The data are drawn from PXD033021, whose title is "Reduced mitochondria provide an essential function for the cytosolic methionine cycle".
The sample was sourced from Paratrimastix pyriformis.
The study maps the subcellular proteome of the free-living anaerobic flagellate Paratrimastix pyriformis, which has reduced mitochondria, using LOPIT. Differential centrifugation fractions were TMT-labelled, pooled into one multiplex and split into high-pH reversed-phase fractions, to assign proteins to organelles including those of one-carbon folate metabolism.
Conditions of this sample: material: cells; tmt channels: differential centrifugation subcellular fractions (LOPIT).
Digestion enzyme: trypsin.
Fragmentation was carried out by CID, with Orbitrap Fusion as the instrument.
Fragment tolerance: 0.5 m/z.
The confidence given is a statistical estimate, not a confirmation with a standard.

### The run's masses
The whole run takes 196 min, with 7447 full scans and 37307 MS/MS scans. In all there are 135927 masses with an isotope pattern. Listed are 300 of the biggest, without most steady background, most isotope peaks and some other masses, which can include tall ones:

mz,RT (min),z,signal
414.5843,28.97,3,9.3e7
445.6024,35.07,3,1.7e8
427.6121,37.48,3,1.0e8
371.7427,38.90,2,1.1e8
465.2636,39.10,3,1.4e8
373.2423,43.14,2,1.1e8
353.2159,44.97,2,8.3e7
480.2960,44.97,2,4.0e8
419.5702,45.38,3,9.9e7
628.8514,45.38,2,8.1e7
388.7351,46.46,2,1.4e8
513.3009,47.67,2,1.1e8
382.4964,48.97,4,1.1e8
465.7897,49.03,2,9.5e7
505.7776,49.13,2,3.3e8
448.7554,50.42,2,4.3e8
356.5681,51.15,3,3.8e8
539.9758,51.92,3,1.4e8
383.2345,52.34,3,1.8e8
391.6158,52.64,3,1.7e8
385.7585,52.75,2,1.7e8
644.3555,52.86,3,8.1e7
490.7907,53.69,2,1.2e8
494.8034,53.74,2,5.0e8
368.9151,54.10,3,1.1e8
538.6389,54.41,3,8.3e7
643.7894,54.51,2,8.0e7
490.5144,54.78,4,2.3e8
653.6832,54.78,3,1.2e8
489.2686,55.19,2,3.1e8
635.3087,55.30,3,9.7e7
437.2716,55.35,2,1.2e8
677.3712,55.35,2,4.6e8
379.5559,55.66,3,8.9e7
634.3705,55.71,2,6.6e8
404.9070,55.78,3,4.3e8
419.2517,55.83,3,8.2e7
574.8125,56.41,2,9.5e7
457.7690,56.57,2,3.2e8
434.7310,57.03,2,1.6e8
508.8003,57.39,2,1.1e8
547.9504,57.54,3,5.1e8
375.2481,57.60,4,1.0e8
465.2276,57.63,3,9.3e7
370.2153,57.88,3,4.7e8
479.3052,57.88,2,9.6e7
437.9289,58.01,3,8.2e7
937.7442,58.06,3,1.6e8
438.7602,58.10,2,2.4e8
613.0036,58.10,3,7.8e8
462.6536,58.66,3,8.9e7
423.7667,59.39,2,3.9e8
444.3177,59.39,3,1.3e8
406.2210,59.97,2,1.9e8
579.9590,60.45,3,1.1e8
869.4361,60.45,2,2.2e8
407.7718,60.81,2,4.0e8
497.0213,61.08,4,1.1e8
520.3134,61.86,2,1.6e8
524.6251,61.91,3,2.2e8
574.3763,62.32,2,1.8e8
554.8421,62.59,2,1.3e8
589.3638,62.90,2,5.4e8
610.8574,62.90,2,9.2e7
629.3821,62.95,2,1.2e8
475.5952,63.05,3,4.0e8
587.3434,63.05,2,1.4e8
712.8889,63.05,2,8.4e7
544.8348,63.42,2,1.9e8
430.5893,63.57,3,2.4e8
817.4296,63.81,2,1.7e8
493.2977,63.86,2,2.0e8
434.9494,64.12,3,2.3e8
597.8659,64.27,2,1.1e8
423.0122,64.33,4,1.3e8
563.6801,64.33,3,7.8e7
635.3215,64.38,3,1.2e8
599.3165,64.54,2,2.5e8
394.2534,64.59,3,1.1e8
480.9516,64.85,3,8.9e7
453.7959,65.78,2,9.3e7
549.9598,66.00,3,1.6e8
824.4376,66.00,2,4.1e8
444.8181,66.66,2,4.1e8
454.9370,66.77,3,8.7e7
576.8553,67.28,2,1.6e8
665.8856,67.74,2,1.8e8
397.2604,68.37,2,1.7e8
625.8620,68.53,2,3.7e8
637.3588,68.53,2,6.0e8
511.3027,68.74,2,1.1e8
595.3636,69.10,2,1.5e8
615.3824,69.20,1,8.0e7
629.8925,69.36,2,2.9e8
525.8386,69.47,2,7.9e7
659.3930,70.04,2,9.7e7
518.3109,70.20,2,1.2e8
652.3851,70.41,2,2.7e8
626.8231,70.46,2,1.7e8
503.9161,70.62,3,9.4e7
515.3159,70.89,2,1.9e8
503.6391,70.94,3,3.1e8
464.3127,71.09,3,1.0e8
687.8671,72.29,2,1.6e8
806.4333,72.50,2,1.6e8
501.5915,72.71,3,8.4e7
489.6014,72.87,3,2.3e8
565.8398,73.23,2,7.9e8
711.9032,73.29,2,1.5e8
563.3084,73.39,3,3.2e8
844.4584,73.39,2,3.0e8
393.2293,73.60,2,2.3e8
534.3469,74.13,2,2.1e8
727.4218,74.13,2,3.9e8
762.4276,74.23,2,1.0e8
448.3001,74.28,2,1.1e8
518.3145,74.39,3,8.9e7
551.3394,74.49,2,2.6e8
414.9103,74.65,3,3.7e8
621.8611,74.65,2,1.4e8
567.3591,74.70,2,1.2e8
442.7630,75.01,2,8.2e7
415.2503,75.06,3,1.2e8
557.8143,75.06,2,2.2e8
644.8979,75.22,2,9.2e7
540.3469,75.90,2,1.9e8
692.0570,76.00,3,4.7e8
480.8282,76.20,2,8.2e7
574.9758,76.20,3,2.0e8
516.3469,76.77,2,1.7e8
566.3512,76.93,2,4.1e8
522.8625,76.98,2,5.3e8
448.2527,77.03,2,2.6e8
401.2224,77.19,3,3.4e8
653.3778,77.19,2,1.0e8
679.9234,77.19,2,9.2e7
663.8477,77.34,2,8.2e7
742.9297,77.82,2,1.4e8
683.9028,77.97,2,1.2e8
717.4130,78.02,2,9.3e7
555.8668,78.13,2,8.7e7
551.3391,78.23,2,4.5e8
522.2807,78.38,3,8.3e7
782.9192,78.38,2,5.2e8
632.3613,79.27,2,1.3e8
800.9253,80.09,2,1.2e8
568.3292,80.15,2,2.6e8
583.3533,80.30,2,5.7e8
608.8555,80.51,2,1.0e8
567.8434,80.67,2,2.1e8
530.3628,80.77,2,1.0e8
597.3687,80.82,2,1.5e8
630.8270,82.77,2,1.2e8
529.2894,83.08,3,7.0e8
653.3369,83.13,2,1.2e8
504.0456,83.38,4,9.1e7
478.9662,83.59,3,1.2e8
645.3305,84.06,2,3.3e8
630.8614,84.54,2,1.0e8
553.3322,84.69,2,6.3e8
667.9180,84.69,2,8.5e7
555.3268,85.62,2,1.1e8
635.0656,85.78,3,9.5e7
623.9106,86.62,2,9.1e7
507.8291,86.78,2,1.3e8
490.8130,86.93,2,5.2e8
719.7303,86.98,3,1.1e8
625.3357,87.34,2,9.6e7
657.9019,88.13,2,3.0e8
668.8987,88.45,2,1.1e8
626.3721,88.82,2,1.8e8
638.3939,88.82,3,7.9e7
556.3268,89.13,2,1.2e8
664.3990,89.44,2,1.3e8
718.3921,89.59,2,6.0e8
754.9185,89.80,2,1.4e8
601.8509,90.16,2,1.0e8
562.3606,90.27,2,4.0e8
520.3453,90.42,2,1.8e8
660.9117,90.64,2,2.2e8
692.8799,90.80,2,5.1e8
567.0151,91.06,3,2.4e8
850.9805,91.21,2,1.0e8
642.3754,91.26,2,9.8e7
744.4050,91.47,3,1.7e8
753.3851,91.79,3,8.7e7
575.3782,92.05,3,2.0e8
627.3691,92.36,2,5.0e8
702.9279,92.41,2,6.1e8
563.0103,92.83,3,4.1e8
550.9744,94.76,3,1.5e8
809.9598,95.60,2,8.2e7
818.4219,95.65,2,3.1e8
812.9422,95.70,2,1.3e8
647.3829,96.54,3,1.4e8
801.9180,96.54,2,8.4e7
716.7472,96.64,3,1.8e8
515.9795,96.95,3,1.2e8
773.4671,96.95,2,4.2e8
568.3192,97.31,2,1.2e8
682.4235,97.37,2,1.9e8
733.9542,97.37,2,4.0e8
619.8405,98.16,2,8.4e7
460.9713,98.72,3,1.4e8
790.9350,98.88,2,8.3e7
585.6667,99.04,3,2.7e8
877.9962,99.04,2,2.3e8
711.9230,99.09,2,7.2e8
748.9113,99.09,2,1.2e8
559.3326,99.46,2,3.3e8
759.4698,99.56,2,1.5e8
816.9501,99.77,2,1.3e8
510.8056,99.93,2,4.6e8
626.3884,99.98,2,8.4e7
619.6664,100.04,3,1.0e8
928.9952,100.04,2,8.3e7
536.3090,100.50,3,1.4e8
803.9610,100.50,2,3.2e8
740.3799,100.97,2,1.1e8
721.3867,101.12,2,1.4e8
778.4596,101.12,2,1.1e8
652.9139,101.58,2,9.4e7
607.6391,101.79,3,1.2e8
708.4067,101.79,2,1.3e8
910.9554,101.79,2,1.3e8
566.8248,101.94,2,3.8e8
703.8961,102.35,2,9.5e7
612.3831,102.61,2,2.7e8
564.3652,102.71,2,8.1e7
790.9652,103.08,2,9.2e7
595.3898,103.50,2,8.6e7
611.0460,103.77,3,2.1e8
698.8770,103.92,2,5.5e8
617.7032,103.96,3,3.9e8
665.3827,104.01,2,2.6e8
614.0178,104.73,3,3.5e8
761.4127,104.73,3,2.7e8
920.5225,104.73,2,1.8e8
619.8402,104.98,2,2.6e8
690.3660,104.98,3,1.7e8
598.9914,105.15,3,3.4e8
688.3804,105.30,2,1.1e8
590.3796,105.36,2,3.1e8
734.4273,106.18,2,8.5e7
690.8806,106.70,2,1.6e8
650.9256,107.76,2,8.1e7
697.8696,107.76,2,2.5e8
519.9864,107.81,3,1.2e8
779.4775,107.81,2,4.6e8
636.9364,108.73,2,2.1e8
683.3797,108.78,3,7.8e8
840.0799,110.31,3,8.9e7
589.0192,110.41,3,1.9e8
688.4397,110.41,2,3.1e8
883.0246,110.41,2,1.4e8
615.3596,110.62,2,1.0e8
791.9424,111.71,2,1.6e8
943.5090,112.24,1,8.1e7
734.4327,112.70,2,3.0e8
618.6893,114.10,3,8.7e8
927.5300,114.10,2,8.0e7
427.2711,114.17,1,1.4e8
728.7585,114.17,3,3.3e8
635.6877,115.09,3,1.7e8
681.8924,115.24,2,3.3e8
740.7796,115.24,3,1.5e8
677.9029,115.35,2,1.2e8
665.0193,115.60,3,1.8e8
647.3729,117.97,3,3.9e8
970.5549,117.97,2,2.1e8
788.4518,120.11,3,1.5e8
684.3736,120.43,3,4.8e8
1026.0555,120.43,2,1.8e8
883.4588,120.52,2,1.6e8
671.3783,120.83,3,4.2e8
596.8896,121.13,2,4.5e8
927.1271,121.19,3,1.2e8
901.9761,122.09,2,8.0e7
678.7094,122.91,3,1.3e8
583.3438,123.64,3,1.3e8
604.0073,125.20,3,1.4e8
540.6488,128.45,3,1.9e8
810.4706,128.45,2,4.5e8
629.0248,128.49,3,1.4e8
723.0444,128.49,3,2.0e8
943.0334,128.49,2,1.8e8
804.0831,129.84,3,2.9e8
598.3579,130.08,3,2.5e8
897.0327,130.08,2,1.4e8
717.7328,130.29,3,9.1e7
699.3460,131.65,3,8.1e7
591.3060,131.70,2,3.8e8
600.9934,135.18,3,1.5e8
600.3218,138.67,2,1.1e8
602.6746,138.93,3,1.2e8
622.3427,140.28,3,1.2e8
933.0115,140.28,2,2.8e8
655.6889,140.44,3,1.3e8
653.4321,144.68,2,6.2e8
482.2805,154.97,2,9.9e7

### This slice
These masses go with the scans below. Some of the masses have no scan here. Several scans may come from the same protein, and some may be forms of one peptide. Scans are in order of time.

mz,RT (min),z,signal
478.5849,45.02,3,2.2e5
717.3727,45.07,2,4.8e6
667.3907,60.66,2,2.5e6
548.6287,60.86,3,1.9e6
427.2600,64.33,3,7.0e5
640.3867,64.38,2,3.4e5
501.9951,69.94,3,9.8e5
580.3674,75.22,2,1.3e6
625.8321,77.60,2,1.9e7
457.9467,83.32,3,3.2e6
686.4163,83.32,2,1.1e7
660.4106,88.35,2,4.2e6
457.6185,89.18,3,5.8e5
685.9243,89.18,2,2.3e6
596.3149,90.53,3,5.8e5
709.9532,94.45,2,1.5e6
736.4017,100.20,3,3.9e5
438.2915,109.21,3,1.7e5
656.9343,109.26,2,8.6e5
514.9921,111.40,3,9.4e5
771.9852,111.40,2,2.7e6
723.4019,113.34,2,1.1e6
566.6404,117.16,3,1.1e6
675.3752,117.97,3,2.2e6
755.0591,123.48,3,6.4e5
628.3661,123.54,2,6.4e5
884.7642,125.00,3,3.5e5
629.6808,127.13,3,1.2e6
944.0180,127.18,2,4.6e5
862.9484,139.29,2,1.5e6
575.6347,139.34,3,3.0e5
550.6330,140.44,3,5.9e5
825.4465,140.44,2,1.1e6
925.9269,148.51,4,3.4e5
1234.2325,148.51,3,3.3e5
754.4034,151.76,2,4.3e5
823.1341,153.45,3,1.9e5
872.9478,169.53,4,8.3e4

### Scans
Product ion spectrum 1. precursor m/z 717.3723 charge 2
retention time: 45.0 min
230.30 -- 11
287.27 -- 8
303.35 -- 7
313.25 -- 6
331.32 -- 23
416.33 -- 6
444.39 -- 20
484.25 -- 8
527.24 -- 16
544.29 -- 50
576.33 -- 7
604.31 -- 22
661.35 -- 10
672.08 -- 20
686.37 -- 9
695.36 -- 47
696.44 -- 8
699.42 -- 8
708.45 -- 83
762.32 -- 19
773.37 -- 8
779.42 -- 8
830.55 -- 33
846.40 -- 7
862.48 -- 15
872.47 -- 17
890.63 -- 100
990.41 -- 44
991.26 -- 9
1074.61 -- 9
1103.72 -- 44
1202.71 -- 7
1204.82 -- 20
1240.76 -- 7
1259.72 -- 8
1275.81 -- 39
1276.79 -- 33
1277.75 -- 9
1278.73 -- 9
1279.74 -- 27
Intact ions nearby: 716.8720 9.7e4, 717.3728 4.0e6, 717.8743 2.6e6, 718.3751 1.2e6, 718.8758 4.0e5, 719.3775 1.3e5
Assignments:
a1: 303.35
b1: 331.32
a2: 416.33
b2: 444.39
y5-NH3: 527.24
y5: 544.29
a3: 576.33
b3: 604.31
b4: 661.35
y6: 672.08
prec-H2O^2: 708.45
b5: 762.32
y7: 773.37
y8: 830.55
a6: 862.48
b6-H2O: 872.47
b6: 890.63
y9: 990.41
y9 13C: 991.26
b8: 1074.61
y10: 1103.72
b9: 1202.71
b10: 1259.72
Putative peptide: (+229.16)-TLC(+57.02)GTQPSQGR, 0.99

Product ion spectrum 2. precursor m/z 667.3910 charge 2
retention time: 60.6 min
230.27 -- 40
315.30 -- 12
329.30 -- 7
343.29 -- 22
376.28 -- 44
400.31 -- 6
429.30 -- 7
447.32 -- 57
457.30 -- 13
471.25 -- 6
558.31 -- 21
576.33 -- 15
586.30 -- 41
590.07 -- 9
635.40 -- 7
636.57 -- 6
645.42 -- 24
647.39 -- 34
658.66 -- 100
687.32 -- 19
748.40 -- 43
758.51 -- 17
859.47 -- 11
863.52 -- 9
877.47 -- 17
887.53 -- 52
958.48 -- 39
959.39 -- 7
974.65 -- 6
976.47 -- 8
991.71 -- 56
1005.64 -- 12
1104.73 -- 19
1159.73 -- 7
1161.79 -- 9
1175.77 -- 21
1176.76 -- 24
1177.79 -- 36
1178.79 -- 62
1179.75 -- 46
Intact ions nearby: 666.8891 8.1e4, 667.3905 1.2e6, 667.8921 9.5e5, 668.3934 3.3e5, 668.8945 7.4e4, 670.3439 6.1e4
Assignments:
y4-H2O^2: 315.30
b1: 329.30
y1: 376.28
b2: 400.31
b3: 471.25
b4: 558.31
y4: 647.39
prec-H2O^2: 658.66
b5: 687.32
y6: 863.52
b8: 958.48
b8 13C: 959.39
y8: 1005.64
Putative peptide: (+229.16)-VAASEGVDK(+229.16), 0.99

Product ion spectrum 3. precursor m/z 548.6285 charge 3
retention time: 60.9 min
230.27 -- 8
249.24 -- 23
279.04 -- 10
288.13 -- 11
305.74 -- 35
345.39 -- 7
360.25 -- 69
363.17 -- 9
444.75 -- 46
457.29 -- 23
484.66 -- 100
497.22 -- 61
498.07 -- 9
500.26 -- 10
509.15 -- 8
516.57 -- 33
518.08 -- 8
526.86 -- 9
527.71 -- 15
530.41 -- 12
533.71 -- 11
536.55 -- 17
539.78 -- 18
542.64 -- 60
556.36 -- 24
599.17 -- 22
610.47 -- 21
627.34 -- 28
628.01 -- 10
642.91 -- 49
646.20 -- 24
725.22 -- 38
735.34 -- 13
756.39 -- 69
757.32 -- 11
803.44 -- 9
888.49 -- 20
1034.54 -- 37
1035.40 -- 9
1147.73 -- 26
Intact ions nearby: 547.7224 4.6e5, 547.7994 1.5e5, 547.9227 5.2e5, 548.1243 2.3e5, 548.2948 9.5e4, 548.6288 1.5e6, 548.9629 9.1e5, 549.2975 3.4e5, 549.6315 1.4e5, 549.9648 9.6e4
Assignments:
y4^2: 249.24
y5^2: 305.74
y3: 360.25
y6^2: 363.17
y7^2: 444.75
b2: 457.29
y4: 497.22
y4 13C: 498.07
y8-H2O^2: 500.26
b7^2: 518.08
prec-H2O^3: 542.64
b3: 556.36
y5 or b4-NH3: 610.47
b4: 627.34
b9^2: 642.91
y6: 725.22
b11^2: 735.34
b5: 756.39
b5 13C: 757.32
y7: 888.49
b7: 1034.54
b7 13C: 1035.40
b8: 1147.73
Putative peptide: (+229.16)-QVVAEYDLHGQR, 0.99

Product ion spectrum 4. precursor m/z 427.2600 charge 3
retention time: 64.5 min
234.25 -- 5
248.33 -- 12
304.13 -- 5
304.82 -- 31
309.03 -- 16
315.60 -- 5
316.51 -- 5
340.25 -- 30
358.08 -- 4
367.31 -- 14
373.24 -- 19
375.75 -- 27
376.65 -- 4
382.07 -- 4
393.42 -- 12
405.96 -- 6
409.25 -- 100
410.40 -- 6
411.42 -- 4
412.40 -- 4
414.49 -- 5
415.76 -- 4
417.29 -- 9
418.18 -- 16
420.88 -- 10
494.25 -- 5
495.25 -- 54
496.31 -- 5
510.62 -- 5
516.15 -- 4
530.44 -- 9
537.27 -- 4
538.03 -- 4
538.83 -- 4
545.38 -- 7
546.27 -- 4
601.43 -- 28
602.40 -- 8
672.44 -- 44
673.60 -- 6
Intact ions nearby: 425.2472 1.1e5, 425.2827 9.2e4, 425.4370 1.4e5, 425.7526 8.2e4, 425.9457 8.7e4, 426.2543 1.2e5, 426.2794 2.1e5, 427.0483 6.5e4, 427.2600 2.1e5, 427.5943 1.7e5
Assignments:
b2^2: 248.33
y2: 304.13
b3^2: 304.82
b4^2: 340.25
b5^2: 375.75
y7^2: 393.42
y3: 417.29
b2: 495.25
b2 13C: 496.31
y4: 530.44
y5: 601.43
y5 13C: 602.40
y6: 672.44
y6 13C: 673.60
Putative peptide: (+229.16)-QHIAAILER, 0.85

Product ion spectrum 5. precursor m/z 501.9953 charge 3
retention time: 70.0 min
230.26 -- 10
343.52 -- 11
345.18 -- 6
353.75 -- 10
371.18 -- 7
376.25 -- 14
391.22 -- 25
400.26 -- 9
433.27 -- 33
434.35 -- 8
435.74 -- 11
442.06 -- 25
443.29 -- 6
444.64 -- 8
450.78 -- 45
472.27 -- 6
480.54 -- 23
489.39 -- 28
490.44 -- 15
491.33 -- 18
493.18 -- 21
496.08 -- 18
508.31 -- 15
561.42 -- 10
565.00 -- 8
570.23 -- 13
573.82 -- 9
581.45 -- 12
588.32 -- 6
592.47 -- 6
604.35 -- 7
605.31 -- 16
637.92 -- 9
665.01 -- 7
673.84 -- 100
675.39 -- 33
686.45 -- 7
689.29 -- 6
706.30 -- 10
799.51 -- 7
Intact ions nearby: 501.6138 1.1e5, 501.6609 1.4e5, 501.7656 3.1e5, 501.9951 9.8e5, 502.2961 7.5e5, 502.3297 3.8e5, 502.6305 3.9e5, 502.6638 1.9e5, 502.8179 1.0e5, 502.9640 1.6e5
Assignments:
y1: 376.25
b4-H2O^2: 442.06
b4^2: 450.78
y2-NH3: 472.27
y2: 489.39
prec-H2O^3: 496.08
b5^2: 508.31
b6^2: 565.00
y6^2: 581.45
y3: 604.35
Putative peptide: (+229.16)-IK(+229.16)AEDLK(+229.16), 0.95

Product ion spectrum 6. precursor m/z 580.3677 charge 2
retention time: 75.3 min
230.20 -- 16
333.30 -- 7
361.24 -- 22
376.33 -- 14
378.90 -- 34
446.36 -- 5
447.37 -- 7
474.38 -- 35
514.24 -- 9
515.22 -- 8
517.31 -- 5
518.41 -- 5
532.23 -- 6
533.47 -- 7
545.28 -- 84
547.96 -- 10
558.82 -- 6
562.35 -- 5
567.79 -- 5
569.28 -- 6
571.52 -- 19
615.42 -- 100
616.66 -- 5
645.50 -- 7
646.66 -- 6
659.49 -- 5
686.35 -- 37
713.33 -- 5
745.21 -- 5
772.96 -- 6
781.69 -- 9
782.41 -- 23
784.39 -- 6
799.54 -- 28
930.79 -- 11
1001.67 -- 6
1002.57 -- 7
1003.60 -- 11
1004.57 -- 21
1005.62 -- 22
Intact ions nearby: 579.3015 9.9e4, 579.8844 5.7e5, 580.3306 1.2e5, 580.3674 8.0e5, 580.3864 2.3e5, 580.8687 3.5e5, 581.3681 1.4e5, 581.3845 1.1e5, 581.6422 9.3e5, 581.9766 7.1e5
Assignments:
a1: 333.30
b1: 361.24
y1: 376.33
a2: 446.36
y2: 447.37
b2: 474.38
a3: 517.31
y3: 518.41
b3: 545.28
prec-H2O^2: 571.52
y4: 615.42
y5: 686.35
b5: 713.33
b6: 784.39
y6: 799.54
Putative peptide: (+229.16)-MLAPAAK(+229.16), 0.99

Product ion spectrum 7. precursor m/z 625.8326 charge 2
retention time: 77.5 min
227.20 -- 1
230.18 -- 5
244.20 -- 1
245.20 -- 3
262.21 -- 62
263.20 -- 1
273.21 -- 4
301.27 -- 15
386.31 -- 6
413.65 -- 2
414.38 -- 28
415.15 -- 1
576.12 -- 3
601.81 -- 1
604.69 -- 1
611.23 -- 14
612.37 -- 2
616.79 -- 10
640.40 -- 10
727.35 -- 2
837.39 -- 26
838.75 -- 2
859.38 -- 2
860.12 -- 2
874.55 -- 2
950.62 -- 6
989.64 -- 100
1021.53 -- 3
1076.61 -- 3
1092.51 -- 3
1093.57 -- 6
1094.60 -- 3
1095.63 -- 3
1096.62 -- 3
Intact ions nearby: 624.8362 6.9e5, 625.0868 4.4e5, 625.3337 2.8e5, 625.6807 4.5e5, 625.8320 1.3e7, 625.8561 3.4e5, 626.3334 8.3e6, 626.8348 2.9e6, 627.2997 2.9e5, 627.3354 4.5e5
Assignments:
y2-H2O: 244.20
y2-NH3: 245.20
y2: 262.21
a1: 273.21
b1: 301.27
a2: 386.31
b2: 414.38
y5: 611.23
y5 13C: 612.37
prec-H2O^2: 616.79
b4: 640.40
b5: 727.35
y7: 837.39
b6: 874.55
y8: 950.62
b7: 989.64
b8: 1076.61
Putative peptide: (+229.16)-AIPESFDSR, 0.99

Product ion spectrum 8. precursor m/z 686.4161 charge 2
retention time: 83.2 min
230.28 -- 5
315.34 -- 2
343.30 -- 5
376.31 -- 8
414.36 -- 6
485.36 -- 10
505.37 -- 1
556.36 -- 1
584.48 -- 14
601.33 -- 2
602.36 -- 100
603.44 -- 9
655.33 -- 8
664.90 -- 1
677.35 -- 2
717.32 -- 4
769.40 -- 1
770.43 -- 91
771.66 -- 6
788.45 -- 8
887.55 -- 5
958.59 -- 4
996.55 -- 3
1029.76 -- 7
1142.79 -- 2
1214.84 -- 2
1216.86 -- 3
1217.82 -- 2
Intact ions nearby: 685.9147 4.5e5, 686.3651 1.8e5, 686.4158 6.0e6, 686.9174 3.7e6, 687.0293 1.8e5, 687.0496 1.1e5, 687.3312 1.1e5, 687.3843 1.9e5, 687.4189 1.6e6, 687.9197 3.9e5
Assignments:
a1: 315.34
b1: 343.30
y1: 376.31
b2: 414.36
b3: 485.36
y2: 505.37
b4: 584.48
y3: 602.36
y3 13C: 603.44
b5: 655.33
prec-H2O^2: 677.35
y4: 717.32
b6: 770.43
y5: 788.45
y6: 887.55
y7: 958.59
b8: 996.55
y8: 1029.76
Putative peptide: (+229.16)-LAAVADPEK(+229.16), 0.99

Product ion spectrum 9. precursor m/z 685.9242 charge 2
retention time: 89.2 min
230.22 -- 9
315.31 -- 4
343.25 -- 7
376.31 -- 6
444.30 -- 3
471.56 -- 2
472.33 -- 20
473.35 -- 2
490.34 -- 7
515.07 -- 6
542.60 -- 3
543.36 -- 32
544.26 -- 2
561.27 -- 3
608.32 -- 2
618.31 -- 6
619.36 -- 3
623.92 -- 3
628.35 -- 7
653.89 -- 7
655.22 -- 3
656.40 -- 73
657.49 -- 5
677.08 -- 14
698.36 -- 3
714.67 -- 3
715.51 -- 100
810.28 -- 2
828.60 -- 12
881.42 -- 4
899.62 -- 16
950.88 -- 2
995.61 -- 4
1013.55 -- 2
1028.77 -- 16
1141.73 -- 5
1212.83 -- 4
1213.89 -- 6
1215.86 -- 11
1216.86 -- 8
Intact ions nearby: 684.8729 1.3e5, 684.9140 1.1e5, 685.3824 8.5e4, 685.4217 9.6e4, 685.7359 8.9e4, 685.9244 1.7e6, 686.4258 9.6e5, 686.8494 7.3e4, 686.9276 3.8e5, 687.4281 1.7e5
Assignments:
a1: 315.31
b1: 343.25
y1: 376.31
a2: 444.30
b2: 472.33
y2: 490.34
y8^2: 515.07
b3: 543.36
y3: 561.27
y4: 618.31
b4: 656.40
b4 13C: 657.49
prec-H2O^2: 677.08
y5-NH3: 698.36
y5: 715.51
y6: 828.60
y7: 899.62
b8: 995.61
y8: 1028.77
Putative peptide: (+229.16)-LEALPGANK(+229.16), 0.99

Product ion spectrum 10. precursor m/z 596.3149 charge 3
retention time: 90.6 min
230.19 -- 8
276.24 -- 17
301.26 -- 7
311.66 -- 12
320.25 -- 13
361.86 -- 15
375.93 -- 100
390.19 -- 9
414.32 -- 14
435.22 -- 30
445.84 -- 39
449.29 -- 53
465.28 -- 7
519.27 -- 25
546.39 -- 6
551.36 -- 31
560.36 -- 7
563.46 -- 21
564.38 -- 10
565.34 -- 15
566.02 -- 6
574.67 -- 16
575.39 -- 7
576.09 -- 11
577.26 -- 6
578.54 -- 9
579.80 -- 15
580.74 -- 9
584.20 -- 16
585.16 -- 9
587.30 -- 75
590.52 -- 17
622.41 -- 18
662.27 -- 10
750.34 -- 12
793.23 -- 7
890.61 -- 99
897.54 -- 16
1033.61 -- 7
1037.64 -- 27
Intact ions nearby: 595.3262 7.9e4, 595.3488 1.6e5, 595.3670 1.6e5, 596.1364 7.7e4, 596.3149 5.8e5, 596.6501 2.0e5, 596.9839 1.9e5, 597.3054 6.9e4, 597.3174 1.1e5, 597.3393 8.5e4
Assignments:
b3^2: 276.24
b1: 301.26
b4^2: 311.66
b5^2: 375.93
b2: 414.32
y7^2: 445.84
b6^2: 449.29
y8^2: 519.27
b3: 551.36
b8^2: 563.46
prec-H2O^3: 590.52
b4: 622.41
y5: 662.27
b5: 750.34
y7: 890.61
b6: 897.54
y8: 1037.64
Putative peptide: (+229.16)-ALHAQFPMC(+57.02)EVVR, 0.99

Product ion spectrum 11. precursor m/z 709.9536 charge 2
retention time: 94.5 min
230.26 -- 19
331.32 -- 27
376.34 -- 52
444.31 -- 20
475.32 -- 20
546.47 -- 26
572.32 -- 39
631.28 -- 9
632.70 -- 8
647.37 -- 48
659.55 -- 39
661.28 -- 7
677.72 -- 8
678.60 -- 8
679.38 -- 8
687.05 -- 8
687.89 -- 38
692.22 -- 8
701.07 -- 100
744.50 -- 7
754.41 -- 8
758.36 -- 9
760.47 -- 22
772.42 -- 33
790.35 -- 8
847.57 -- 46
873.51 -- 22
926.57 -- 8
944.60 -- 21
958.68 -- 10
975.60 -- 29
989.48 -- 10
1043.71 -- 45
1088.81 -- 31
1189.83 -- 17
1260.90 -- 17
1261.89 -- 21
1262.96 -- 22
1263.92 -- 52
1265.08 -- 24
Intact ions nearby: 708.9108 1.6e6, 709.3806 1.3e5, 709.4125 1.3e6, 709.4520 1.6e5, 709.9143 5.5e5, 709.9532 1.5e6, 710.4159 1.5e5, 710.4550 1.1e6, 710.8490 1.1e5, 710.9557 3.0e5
Assignments:
b1: 331.32
y1: 376.34
b2: 444.31
y2: 475.32
y3: 546.47
b3: 572.32
y4: 647.37
b4: 659.55
prec-H2O^2: 701.07
a5: 744.50
b5-H2O: 754.41
y5: 760.47
b5: 772.42
y6: 847.57
b6: 873.51
b7-H2O: 926.57
b7: 944.60
y7-NH3: 958.68
y7: 975.60
b8: 1043.71
y8: 1088.81
Putative peptide: (+229.16)-TLQSLTAVK(+229.16), 0.99

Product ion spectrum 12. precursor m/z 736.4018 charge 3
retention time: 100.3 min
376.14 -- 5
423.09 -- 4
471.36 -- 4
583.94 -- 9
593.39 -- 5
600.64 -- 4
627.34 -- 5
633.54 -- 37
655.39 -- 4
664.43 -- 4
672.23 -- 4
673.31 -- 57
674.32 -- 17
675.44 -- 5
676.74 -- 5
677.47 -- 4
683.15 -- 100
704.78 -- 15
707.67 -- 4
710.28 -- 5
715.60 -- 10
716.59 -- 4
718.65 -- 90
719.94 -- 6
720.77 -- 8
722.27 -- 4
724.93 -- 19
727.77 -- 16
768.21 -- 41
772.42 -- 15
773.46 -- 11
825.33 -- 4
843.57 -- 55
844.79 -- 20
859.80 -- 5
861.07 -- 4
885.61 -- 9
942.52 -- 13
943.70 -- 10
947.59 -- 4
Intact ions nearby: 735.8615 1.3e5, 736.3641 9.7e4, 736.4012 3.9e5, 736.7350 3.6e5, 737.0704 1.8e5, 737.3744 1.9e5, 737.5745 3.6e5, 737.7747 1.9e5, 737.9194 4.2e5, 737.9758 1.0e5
Assignments:
a3: 471.36
b9^2: 583.94
b10^2: 633.54
y7-H2O: 655.39
y7: 673.31
y7 13C: 674.32
y14^2 or b11^2: 683.15
b12^2: 718.65
b13^2: 768.21
y8: 772.42
y9 or b6: 843.57
y10: 942.52
y10 13C: 943.70
Putative peptide: (+229.16)-TPADQTPPEVVAVPAVSSGR, 0.60

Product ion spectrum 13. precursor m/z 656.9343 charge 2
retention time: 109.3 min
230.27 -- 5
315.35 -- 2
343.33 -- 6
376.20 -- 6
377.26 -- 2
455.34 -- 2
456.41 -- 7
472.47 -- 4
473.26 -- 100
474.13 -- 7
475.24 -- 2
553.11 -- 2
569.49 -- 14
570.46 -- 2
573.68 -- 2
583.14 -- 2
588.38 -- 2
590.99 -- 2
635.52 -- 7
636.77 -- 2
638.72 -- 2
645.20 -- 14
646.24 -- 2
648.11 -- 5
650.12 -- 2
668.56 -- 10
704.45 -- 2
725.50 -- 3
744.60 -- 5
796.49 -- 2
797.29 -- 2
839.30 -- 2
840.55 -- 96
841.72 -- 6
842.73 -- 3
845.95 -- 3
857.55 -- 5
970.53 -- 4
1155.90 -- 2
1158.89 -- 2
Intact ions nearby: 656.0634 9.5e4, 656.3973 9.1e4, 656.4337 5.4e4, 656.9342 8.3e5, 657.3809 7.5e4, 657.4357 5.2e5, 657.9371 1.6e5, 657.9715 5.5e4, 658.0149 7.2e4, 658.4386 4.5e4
Assignments:
b1: 343.33
y1: 376.20
y1 13C: 377.26
y2-H2O: 455.34
b2: 456.41
y2: 473.26
y2 13C: 474.13
b3: 569.49
y3: 588.38
y4: 645.20
y4 13C: 646.24
prec-H2O^2: 648.11
b4: 668.56
b5: 725.50
y5: 744.60
b6: 840.55
b6 13C: 841.72
y6: 857.55
y7: 970.53
Putative peptide: (+229.16)-LILVGDPK(+229.16), 0.99

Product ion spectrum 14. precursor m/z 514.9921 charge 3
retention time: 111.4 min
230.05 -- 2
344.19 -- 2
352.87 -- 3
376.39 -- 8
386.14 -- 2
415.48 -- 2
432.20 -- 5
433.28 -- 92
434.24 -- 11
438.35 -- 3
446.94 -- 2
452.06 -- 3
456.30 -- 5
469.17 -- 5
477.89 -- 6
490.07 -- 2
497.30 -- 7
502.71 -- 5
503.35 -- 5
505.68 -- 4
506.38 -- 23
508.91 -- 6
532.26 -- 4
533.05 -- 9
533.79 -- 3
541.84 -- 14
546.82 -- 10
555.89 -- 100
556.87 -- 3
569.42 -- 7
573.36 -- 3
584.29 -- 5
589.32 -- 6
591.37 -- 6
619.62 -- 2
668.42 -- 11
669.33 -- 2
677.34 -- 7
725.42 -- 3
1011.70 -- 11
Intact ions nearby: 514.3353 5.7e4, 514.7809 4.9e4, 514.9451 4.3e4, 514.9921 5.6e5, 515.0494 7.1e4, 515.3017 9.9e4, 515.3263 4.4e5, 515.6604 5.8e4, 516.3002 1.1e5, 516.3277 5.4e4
Assignments:
y5^2: 352.87
y1: 376.39
y2: 433.28
y2 13C: 434.24
b2: 456.30
b7^2: 477.89
b8-H2O^2: 497.30
b8^2: 506.38
y3: 532.26
b9-H2O^2: 546.82
b9^2: 555.89
b3: 569.42
b10^2: 584.29
y4: 589.32
b4: 668.42
b4 13C: 669.33
b5: 725.42
b8: 1011.70
Putative peptide: (+229.16)-ILLVGNDGVGK(+229.16), 0.99

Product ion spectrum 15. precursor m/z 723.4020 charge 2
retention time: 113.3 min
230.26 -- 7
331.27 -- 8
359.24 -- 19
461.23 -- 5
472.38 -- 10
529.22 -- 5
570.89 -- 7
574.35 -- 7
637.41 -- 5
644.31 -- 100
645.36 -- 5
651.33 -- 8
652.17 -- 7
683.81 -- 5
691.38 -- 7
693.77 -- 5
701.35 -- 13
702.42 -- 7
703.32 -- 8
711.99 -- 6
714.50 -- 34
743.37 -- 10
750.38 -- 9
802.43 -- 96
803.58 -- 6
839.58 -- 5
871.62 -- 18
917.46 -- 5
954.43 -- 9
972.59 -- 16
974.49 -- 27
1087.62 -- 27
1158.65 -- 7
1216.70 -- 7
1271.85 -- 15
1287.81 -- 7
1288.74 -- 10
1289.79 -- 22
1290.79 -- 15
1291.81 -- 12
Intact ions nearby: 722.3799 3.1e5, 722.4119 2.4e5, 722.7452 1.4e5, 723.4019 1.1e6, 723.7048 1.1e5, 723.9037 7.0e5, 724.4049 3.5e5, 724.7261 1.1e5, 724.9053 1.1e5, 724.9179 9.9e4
Assignments:
a1: 331.27
b1: 359.24
b2: 472.38
b3: 529.22
b4: 644.31
b4 13C: 645.36
y5: 703.32
prec-H2O^2: 714.50
b5: 743.37
y6: 802.43
y6 13C: 803.58
b6: 871.62
y7: 917.46
b7-H2O: 954.43
b7: 972.59
y8: 974.49
y9: 1087.62
b8: 1158.65
b9: 1271.85
Putative peptide: (+229.16)-ELGDVQTWIR, 0.99

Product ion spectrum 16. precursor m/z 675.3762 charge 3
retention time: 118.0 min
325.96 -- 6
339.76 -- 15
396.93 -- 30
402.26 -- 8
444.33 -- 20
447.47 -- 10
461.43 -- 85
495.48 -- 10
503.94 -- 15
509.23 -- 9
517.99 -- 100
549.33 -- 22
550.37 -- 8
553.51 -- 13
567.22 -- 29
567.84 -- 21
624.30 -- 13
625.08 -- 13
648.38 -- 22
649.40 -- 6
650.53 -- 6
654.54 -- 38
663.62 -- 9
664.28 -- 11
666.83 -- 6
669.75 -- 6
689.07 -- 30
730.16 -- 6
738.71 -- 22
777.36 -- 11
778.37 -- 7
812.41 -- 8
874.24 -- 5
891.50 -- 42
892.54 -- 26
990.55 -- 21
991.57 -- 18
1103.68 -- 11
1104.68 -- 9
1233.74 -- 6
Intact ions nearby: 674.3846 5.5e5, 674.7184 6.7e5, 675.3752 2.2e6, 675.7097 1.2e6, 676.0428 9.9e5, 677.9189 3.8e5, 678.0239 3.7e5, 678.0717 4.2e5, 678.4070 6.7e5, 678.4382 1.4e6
Assignments:
b4^2: 339.76
b5^2: 396.93
y4: 402.26
b2: 444.33
b6^2: 461.43
b7^2: 517.99
y5: 549.33
y5 13C: 550.37
b8^2: 567.22
b9^2: 624.30
y6: 648.38
y6 13C: 649.40
a4: 650.53
prec-H2O^3: 669.75
b10^2: 689.07
b11^2: 738.71
y7: 777.36
y7 13C: 778.37
b12^2: 812.41
y8: 891.50
y8 13C: 892.54
y9: 990.55
y10: 1103.68
y10 13C: 1104.68
Putative peptide: (+229.16)-TLPHNELVNEVFGGLR, 0.99

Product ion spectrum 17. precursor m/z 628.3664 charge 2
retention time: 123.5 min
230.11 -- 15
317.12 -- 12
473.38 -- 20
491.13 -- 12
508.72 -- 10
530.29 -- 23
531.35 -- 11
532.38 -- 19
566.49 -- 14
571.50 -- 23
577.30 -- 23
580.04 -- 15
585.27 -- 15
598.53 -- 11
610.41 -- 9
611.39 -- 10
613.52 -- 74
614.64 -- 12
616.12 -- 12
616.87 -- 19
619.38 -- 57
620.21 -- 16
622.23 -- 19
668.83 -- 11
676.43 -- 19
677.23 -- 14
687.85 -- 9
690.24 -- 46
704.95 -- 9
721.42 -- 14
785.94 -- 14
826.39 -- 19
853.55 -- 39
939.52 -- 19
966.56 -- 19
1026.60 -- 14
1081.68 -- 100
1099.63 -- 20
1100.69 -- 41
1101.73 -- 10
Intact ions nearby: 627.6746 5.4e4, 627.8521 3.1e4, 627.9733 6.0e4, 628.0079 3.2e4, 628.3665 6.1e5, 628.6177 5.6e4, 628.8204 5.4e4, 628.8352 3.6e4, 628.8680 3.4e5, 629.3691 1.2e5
Assignments:
b1: 317.12
y4: 566.49
b3: 577.30
prec-H2O^2: 619.38
b4: 690.24
y6: 826.39
b5: 853.55
y7: 939.52
b6: 966.56
b7: 1081.68
Putative peptide: (+229.16)-SIFLYLDR, 0.99

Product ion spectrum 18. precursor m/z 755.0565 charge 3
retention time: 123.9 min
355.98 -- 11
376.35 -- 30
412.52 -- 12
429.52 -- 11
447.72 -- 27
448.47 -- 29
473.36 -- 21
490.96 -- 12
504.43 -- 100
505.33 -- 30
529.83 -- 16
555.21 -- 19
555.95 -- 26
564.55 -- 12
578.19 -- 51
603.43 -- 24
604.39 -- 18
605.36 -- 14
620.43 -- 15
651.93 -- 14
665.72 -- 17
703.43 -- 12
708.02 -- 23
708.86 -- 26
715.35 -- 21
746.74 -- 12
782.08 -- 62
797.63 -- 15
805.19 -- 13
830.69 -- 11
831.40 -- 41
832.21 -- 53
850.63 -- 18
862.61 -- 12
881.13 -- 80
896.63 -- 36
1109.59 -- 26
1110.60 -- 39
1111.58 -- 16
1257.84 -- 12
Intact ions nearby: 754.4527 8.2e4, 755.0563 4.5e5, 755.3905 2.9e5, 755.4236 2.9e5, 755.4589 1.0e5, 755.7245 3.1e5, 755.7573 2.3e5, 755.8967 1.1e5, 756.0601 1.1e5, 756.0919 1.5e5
Assignments:
b4^2: 355.98
b5^2: 412.52
b6^2: 447.72
b7^2: 504.43
y9^2: 555.21
b8^2: 578.19
y9: 1109.59
Putative peptide: (+229.16)-MHPDIALFPNQVFYEGR, 0.40

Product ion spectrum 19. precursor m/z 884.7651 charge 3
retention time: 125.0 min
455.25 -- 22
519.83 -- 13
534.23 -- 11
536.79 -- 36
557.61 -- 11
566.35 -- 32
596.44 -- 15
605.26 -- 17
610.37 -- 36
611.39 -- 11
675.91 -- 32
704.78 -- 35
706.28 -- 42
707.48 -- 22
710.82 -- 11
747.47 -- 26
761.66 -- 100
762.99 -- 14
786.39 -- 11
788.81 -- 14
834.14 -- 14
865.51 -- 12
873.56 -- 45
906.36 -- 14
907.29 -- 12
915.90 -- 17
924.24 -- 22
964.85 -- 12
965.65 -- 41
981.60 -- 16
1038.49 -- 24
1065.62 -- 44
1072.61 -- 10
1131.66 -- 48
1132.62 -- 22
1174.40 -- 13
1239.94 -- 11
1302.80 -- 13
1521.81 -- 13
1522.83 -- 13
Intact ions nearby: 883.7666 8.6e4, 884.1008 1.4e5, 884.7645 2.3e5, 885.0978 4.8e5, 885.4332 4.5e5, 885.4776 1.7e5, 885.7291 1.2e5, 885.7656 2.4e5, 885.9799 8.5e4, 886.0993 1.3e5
Assignments:
b6^2: 455.25
y4: 534.23
b7^2: 536.79
y10^2: 566.35
y5: 605.26
b8^2: 610.37
b9^2: 675.91
b10^2: 704.78
y6: 706.28
y6 13C: 707.48
b11^2: 761.66
b13^2: 873.56
y8: 906.36
b14-NH3^2 or b14-H2O^2: 915.90
b14^2: 924.24
y17^2 or b15-H2O^2: 964.85
b7: 1072.61
y10: 1131.66
y10 13C: 1132.62
b19^2: 1174.40
b20^2: 1239.94
y12: 1302.80
b11: 1521.81
b11 13C: 1522.83
Putative peptide: (+229.16)-EHDIANYFMGNPQTVTADIMR, 0.99

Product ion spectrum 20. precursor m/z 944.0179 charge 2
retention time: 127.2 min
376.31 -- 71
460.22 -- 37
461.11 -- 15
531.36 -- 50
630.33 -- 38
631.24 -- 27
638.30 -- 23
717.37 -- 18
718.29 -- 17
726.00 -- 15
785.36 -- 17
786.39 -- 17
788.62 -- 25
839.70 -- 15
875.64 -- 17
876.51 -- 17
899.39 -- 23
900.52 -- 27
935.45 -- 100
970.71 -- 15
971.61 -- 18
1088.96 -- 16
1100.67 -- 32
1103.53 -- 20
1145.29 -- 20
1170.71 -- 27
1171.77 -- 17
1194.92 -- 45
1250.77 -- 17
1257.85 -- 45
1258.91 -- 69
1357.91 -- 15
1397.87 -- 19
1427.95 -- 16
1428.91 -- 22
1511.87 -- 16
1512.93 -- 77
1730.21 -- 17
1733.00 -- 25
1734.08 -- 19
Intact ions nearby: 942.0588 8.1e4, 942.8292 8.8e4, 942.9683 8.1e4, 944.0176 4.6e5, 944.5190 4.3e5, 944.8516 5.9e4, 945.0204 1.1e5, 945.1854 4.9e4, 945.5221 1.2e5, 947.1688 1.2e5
Assignments:
y1: 376.31
b2: 460.22
b2 13C: 461.11
b3: 531.36
b4: 630.33
y3: 638.30
b5: 717.37
y4: 785.36
b6: 788.62
b7: 875.64
y5: 899.39
prec-H2O^2: 935.45
b8-H2O: 970.71
y8: 1170.71
y8 13C: 1171.77
y9: 1257.85
y11: 1427.95
b12: 1511.87
Putative peptide: (+229.16)-TEAVSASLNFFDK(+229.16), 0.99

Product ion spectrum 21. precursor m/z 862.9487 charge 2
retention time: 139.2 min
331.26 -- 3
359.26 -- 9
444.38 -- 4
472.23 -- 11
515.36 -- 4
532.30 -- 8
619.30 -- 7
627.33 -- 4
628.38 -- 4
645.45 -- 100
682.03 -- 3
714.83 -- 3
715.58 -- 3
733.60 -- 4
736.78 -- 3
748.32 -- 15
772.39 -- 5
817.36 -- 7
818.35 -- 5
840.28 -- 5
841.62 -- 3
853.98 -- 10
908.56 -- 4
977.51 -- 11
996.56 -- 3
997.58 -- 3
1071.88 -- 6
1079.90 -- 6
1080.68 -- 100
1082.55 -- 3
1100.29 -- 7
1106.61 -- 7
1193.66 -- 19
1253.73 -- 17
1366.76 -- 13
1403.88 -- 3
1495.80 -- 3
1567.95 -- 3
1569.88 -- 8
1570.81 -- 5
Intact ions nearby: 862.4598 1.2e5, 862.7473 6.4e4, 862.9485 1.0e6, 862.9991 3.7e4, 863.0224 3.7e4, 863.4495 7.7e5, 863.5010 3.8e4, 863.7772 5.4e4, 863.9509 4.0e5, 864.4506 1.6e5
Assignments:
a1: 331.26
b1: 359.26
a2: 444.38
b2: 472.23
y4-NH3: 515.36
y4: 532.30
b3: 619.30
y5-NH3: 628.38
y5: 645.45
b4: 748.32
y7: 817.36
y7 13C: 818.35
prec-H2O^2: 853.98
b5: 908.56
y8: 977.51
b7: 1080.68
y9: 1106.61
b8: 1193.66
y10: 1253.73
y11: 1366.76
b10: 1403.88
Putative peptide: (+229.16)-EIFEC(+57.02)GDLPLFR, 0.99

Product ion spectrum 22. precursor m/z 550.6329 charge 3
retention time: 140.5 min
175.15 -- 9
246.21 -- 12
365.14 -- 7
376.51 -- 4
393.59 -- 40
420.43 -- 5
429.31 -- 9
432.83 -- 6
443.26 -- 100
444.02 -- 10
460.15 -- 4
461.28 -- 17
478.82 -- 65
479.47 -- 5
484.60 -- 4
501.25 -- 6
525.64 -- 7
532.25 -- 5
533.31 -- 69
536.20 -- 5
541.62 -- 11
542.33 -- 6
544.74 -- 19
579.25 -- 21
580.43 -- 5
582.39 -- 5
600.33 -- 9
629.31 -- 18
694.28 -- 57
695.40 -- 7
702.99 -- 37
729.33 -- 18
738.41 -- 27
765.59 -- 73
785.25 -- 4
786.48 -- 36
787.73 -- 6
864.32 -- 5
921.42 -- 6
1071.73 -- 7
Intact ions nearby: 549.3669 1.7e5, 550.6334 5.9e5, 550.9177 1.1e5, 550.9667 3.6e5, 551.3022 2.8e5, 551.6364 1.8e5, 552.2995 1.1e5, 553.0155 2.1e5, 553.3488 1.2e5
Assignments:
y1: 175.15
y2: 246.21
b6^2 or y3: 393.59
y7^2: 432.83
b7^2: 443.26
y8^2: 461.28
b8^2: 478.82
b3: 501.25
y9^2: 525.64
b9^2: 536.20
prec-H2O^3: 544.74
y4: 579.25
y4 13C: 580.43
b4-H2O: 582.39
b4: 600.33
b10^2: 629.31
y5: 694.28
y5 13C: 695.40
b11^2: 702.99
b5 or b12-H2O^2: 729.33
b12^2: 738.41
y6: 765.59
b6: 786.48
y7: 864.32
y8: 921.42
b9: 1071.73
Putative peptide: (+229.16)-IASVEGVADWFAR, 0.99

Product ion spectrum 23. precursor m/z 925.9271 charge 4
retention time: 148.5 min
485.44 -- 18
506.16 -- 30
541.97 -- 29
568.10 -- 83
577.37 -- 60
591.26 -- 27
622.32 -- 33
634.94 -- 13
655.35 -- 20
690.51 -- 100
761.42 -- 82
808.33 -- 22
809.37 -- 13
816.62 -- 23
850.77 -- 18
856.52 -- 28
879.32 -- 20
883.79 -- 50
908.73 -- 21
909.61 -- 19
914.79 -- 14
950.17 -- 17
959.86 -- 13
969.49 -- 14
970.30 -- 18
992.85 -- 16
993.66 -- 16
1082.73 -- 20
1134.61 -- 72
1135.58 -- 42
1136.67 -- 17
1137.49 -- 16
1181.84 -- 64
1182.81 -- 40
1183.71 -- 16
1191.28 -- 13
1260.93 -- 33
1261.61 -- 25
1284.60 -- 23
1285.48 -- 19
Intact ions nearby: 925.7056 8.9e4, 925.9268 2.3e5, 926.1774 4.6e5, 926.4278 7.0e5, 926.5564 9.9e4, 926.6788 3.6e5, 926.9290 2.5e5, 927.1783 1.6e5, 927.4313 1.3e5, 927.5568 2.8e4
Assignments:
y10^2: 568.10
y5: 622.32
b4: 655.35
y6: 808.33
y6 13C: 809.37
y7: 879.32
y16^2: 883.79
b7: 969.49
y18^2: 992.85
b8: 1082.73
y10: 1134.61
y10 13C: 1135.58
b9: 1181.84
b9 13C: 1182.81
b21^2: 1191.28
y23^2: 1260.93
Putative peptide: (+229.16)-IQLAAQDLVSC(+57.02)DSSSMGC(+57.02)NGGWPSAAWSTMQR, 0.90

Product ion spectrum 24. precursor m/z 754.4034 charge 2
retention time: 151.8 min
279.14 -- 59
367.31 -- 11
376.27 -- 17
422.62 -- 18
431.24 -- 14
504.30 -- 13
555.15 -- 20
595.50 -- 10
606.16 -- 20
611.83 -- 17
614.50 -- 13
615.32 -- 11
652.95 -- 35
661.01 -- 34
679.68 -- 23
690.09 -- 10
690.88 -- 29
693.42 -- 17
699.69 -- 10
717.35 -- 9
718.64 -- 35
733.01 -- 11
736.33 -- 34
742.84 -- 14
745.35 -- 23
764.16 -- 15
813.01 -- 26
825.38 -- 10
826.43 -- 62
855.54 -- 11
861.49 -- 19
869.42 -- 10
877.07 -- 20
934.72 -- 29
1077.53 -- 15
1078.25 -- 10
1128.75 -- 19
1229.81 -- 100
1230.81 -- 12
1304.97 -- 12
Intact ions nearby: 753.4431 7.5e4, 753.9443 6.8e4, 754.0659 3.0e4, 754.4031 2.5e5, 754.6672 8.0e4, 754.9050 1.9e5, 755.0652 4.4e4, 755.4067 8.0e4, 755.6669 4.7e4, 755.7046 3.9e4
Assignments:
y2: 279.14
y6: 652.95
b4: 699.69
prec-H2O^2: 745.35
b6: 855.54
b9: 1128.75
b10: 1229.81
b10 13C: 1230.81
Putative peptide: (+229.16)-IIGWGVDGTTPY, 0.50

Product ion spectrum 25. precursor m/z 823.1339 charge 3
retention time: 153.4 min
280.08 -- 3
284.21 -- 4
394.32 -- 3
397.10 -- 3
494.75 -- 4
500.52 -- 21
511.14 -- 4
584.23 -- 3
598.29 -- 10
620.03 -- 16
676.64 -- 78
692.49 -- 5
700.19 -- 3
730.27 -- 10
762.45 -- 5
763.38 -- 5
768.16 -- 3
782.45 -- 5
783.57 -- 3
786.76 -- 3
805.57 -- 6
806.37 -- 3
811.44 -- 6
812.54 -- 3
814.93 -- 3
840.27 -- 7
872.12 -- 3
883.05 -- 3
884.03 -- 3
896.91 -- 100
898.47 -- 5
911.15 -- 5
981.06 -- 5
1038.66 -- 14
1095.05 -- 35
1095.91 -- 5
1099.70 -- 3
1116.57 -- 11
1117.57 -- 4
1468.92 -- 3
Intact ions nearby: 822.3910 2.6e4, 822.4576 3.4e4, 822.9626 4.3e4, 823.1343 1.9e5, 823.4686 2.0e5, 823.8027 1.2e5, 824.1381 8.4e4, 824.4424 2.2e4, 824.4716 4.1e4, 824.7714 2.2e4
Assignments:
y2: 280.08
b3^2: 394.32
b5^2: 500.52
b8^2: 620.03
b9^2: 676.64
b11^2: 782.45
b12^2: 840.27
b13^2: 896.91
b17^2: 1095.05
y10: 1116.57
y10 13C: 1117.57
y14: 1468.92
Putative peptide: (+229.16)-K(+229.16)AELVPAALPDDLPADINF, 0.99

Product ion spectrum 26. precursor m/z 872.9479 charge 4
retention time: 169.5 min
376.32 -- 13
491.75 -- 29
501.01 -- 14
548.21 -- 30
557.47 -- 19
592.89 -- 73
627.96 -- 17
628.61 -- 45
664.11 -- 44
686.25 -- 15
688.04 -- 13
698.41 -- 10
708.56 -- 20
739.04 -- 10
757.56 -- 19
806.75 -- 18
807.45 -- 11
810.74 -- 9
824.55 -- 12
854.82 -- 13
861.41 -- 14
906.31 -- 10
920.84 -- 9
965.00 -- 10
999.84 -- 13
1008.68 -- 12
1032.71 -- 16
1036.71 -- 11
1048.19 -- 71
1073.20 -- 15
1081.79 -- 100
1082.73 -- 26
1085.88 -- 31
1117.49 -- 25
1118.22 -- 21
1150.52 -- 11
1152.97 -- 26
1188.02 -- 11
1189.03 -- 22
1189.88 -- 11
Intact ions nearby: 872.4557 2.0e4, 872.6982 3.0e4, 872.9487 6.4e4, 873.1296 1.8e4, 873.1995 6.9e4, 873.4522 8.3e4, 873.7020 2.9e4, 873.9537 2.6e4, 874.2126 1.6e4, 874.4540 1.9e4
Assignments:
b10^2: 592.89
b11^2: 628.61
y9^2 or b12^2: 664.11
b5: 686.25
b18^2: 999.84
y16^2 or b19^2: 1081.79
y17^2: 1117.49
y18^2: 1152.97
y19^2: 1188.02
Putative peptide: (+229.16)-AAQDAVQSLAAAPTDDDEYK(+229.16)FFSQLLSQ as its M+1 isotope, 0.90

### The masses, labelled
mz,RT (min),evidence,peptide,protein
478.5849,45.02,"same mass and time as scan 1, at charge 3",(+229.16)-TLC(+57.02)GTQPSQGR,Cathepsin B (A0ABQ8UJB0)
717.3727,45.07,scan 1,(+229.16)-TLC(+57.02)GTQPSQGR,Cathepsin B (A0ABQ8UJB0)
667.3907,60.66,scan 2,(+229.16)-VAASEGVDK(+229.16),RRM domain-containing protein (A0ABQ8UV02)
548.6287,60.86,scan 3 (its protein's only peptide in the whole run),(+229.16)-QVVAEYDLHGQR,Vegetative incompatibility protein HET-E-1 (A0ABQ8UKT9) (rests on one peptide)
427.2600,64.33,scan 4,(+229.16)-QHIAAILER,ABC transporter F family member 1 (A0ABQ8UQK7)
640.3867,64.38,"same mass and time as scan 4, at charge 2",(+229.16)-QHIAAILER,ABC transporter F family member 1 (A0ABQ8UQK7)
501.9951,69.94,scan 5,(+229.16)-IK(+229.16)AEDLK(+229.16),Cathepsin B (A0ABQ8UJB0)
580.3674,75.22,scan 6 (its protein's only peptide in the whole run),(+229.16)-MLAPAAK(+229.16),U3 small nucleolar RNA-associated protein 25 (A0ABQ8UPP0) (rests on one peptide)
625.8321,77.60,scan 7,(+229.16)-AIPESFDSR,Cathepsin B (A0ABQ8UJB0)
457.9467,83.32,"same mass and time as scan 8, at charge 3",(+229.16)-LAAVADPEK(+229.16),FYR N-terminal domain-containing protein (A0ABQ8U5L4)
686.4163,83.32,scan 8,(+229.16)-LAAVADPEK(+229.16),FYR N-terminal domain-containing protein (A0ABQ8U5L4)
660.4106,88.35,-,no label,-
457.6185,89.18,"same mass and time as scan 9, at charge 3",(+229.16)-LEALPGANK(+229.16),FYR N-terminal domain-containing protein (A0ABQ8U5L4)
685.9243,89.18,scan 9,(+229.16)-LEALPGANK(+229.16),FYR N-terminal domain-containing protein (A0ABQ8U5L4)
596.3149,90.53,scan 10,(+229.16)-ALHAQFPMC(+57.02)EVVR,Uncharacterized protein (A0ABQ8UR55)
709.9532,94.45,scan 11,(+229.16)-TLQSLTAVK(+229.16),ABC transporter F family member 1 (A0ABQ8UQK7)
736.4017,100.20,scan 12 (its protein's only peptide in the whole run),(+229.16)-TPADQTPPEVVAVPAVSSGR (uncertain),"Uncharacterized protein (A0ABQ8UG08), if the peptide is right (rests on one peptide)"
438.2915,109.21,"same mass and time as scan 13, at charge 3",(+229.16)-LILVGDPK(+229.16),P-loop nucleoside triphosphate hydrolase superfamily protein (A0ABQ8UPS1)
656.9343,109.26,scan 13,(+229.16)-LILVGDPK(+229.16),P-loop nucleoside triphosphate hydrolase superfamily protein (A0ABQ8UPS1)
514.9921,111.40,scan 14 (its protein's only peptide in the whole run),(+229.16)-ILLVGNDGVGK(+229.16),C3H1-type domain-containing protein (A0ABQ8UVP3) (rests on one peptide)
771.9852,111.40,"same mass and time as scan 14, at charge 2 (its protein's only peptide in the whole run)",(+229.16)-ILLVGNDGVGK(+229.16),C3H1-type domain-containing protein (A0ABQ8UVP3) (rests on one peptide)
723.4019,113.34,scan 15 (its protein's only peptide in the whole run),(+229.16)-ELGDVQTWIR,Biogenesis of lysosome-related organelles complex 1 subunit 1 (A0ABQ8UHB4) (rests on one peptide)
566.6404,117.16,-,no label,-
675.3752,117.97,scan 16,(+229.16)-TLPHNELVNEVFGGLR,ABC transporter F family member 1 (A0ABQ8UQK7)
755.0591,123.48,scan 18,(+229.16)-MHPDIALFPNQVFYEGR (only a guess),"P-loop nucleoside triphosphate hydrolase superfamily protein (A0ABQ8UPS1), if the peptide is right"
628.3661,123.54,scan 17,(+229.16)-SIFLYLDR,ABC transporter F family member 1 (A0ABQ8UQK7)
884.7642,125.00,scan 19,(+229.16)-EHDIANYFMGNPQTVTADIMR,Uncharacterized protein (A0ABQ8UR55)
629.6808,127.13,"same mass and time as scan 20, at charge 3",(+229.16)-TEAVSASLNFFDK(+229.16),RRM domain-containing protein (A0ABQ8UV02)
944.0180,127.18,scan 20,(+229.16)-TEAVSASLNFFDK(+229.16),RRM domain-containing protein (A0ABQ8UV02)
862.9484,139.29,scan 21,(+229.16)-EIFEC(+57.02)GDLPLFR,FYR N-terminal domain-containing protein (A0ABQ8U5L4)
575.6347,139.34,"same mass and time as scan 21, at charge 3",(+229.16)-EIFEC(+57.02)GDLPLFR,FYR N-terminal domain-containing protein (A0ABQ8U5L4)
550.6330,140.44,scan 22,(+229.16)-IASVEGVADWFAR,ABC transporter F family member 1 (A0ABQ8UQK7)
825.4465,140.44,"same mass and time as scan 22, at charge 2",(+229.16)-IASVEGVADWFAR,ABC transporter F family member 1 (A0ABQ8UQK7)
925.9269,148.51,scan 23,(+229.16)-IQLAAQDLVSC(+57.02)DSSSMGC(+57.02)NGGWPSAAWSTMQR,Cathepsin B (A0ABQ8UJB0)
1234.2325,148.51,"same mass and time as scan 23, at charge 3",(+229.16)-IQLAAQDLVSC(+57.02)DSSSMGC(+57.02)NGGWPSAAWSTMQR,Cathepsin B (A0ABQ8UJB0)
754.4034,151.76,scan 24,(+229.16)-IIGWGVDGTTPY (only a guess),"Cathepsin B (A0ABQ8UJB0), if the peptide is right"
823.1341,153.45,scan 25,(+229.16)-K(+229.16)AELVPAALPDDLPADINF,FYR N-terminal domain-containing protein (A0ABQ8U5L4)
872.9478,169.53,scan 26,(+229.16)-AAQDAVQSLAAAPTDDDEYK(+229.16)FFSQLLSQ as its M+1 isotope,Uncharacterized protein (A0ABQ8UR55)

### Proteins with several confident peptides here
- Scans 1, 5, 7 and 23: 4 peptides of Cathepsin B (PAPYR_4851, A0ABQ8UJB0). These scans cover residues 41-58, 72-80 and 125-156 of its 308 residues. Scan 24 may belong here too.
- Scans 2 and 20: 2 peptides of RRM domain-containing protein (PAPYR_870, A0ABQ8UV02). These scans cover residues 193-201 and 234-246 of its 432 residues.
- Scans 4, 11, 16, 17 and 22: 5 peptides of ABC transporter F family member 1 (PAPYR_3329, A0ABQ8UQK7). These scans cover residues 118-125, 266-274, 630-638, 712-727 and 886-898 of its 1714 residues.
- Scans 8, 9, 21 and 25: 4 peptides of FYR N-terminal domain-containing protein (PAPYR_10610, A0ABQ8U5L4). These scans cover residues 69-77, 121-139, 191-202 and 259-267 of its 283 residues.
- Scans 10, 19 and 26: 3 peptides of Uncharacterized protein (PAPYR_3576, A0ABQ8UR55). These scans cover residues 280-292 and 322-370 of its 370 residues.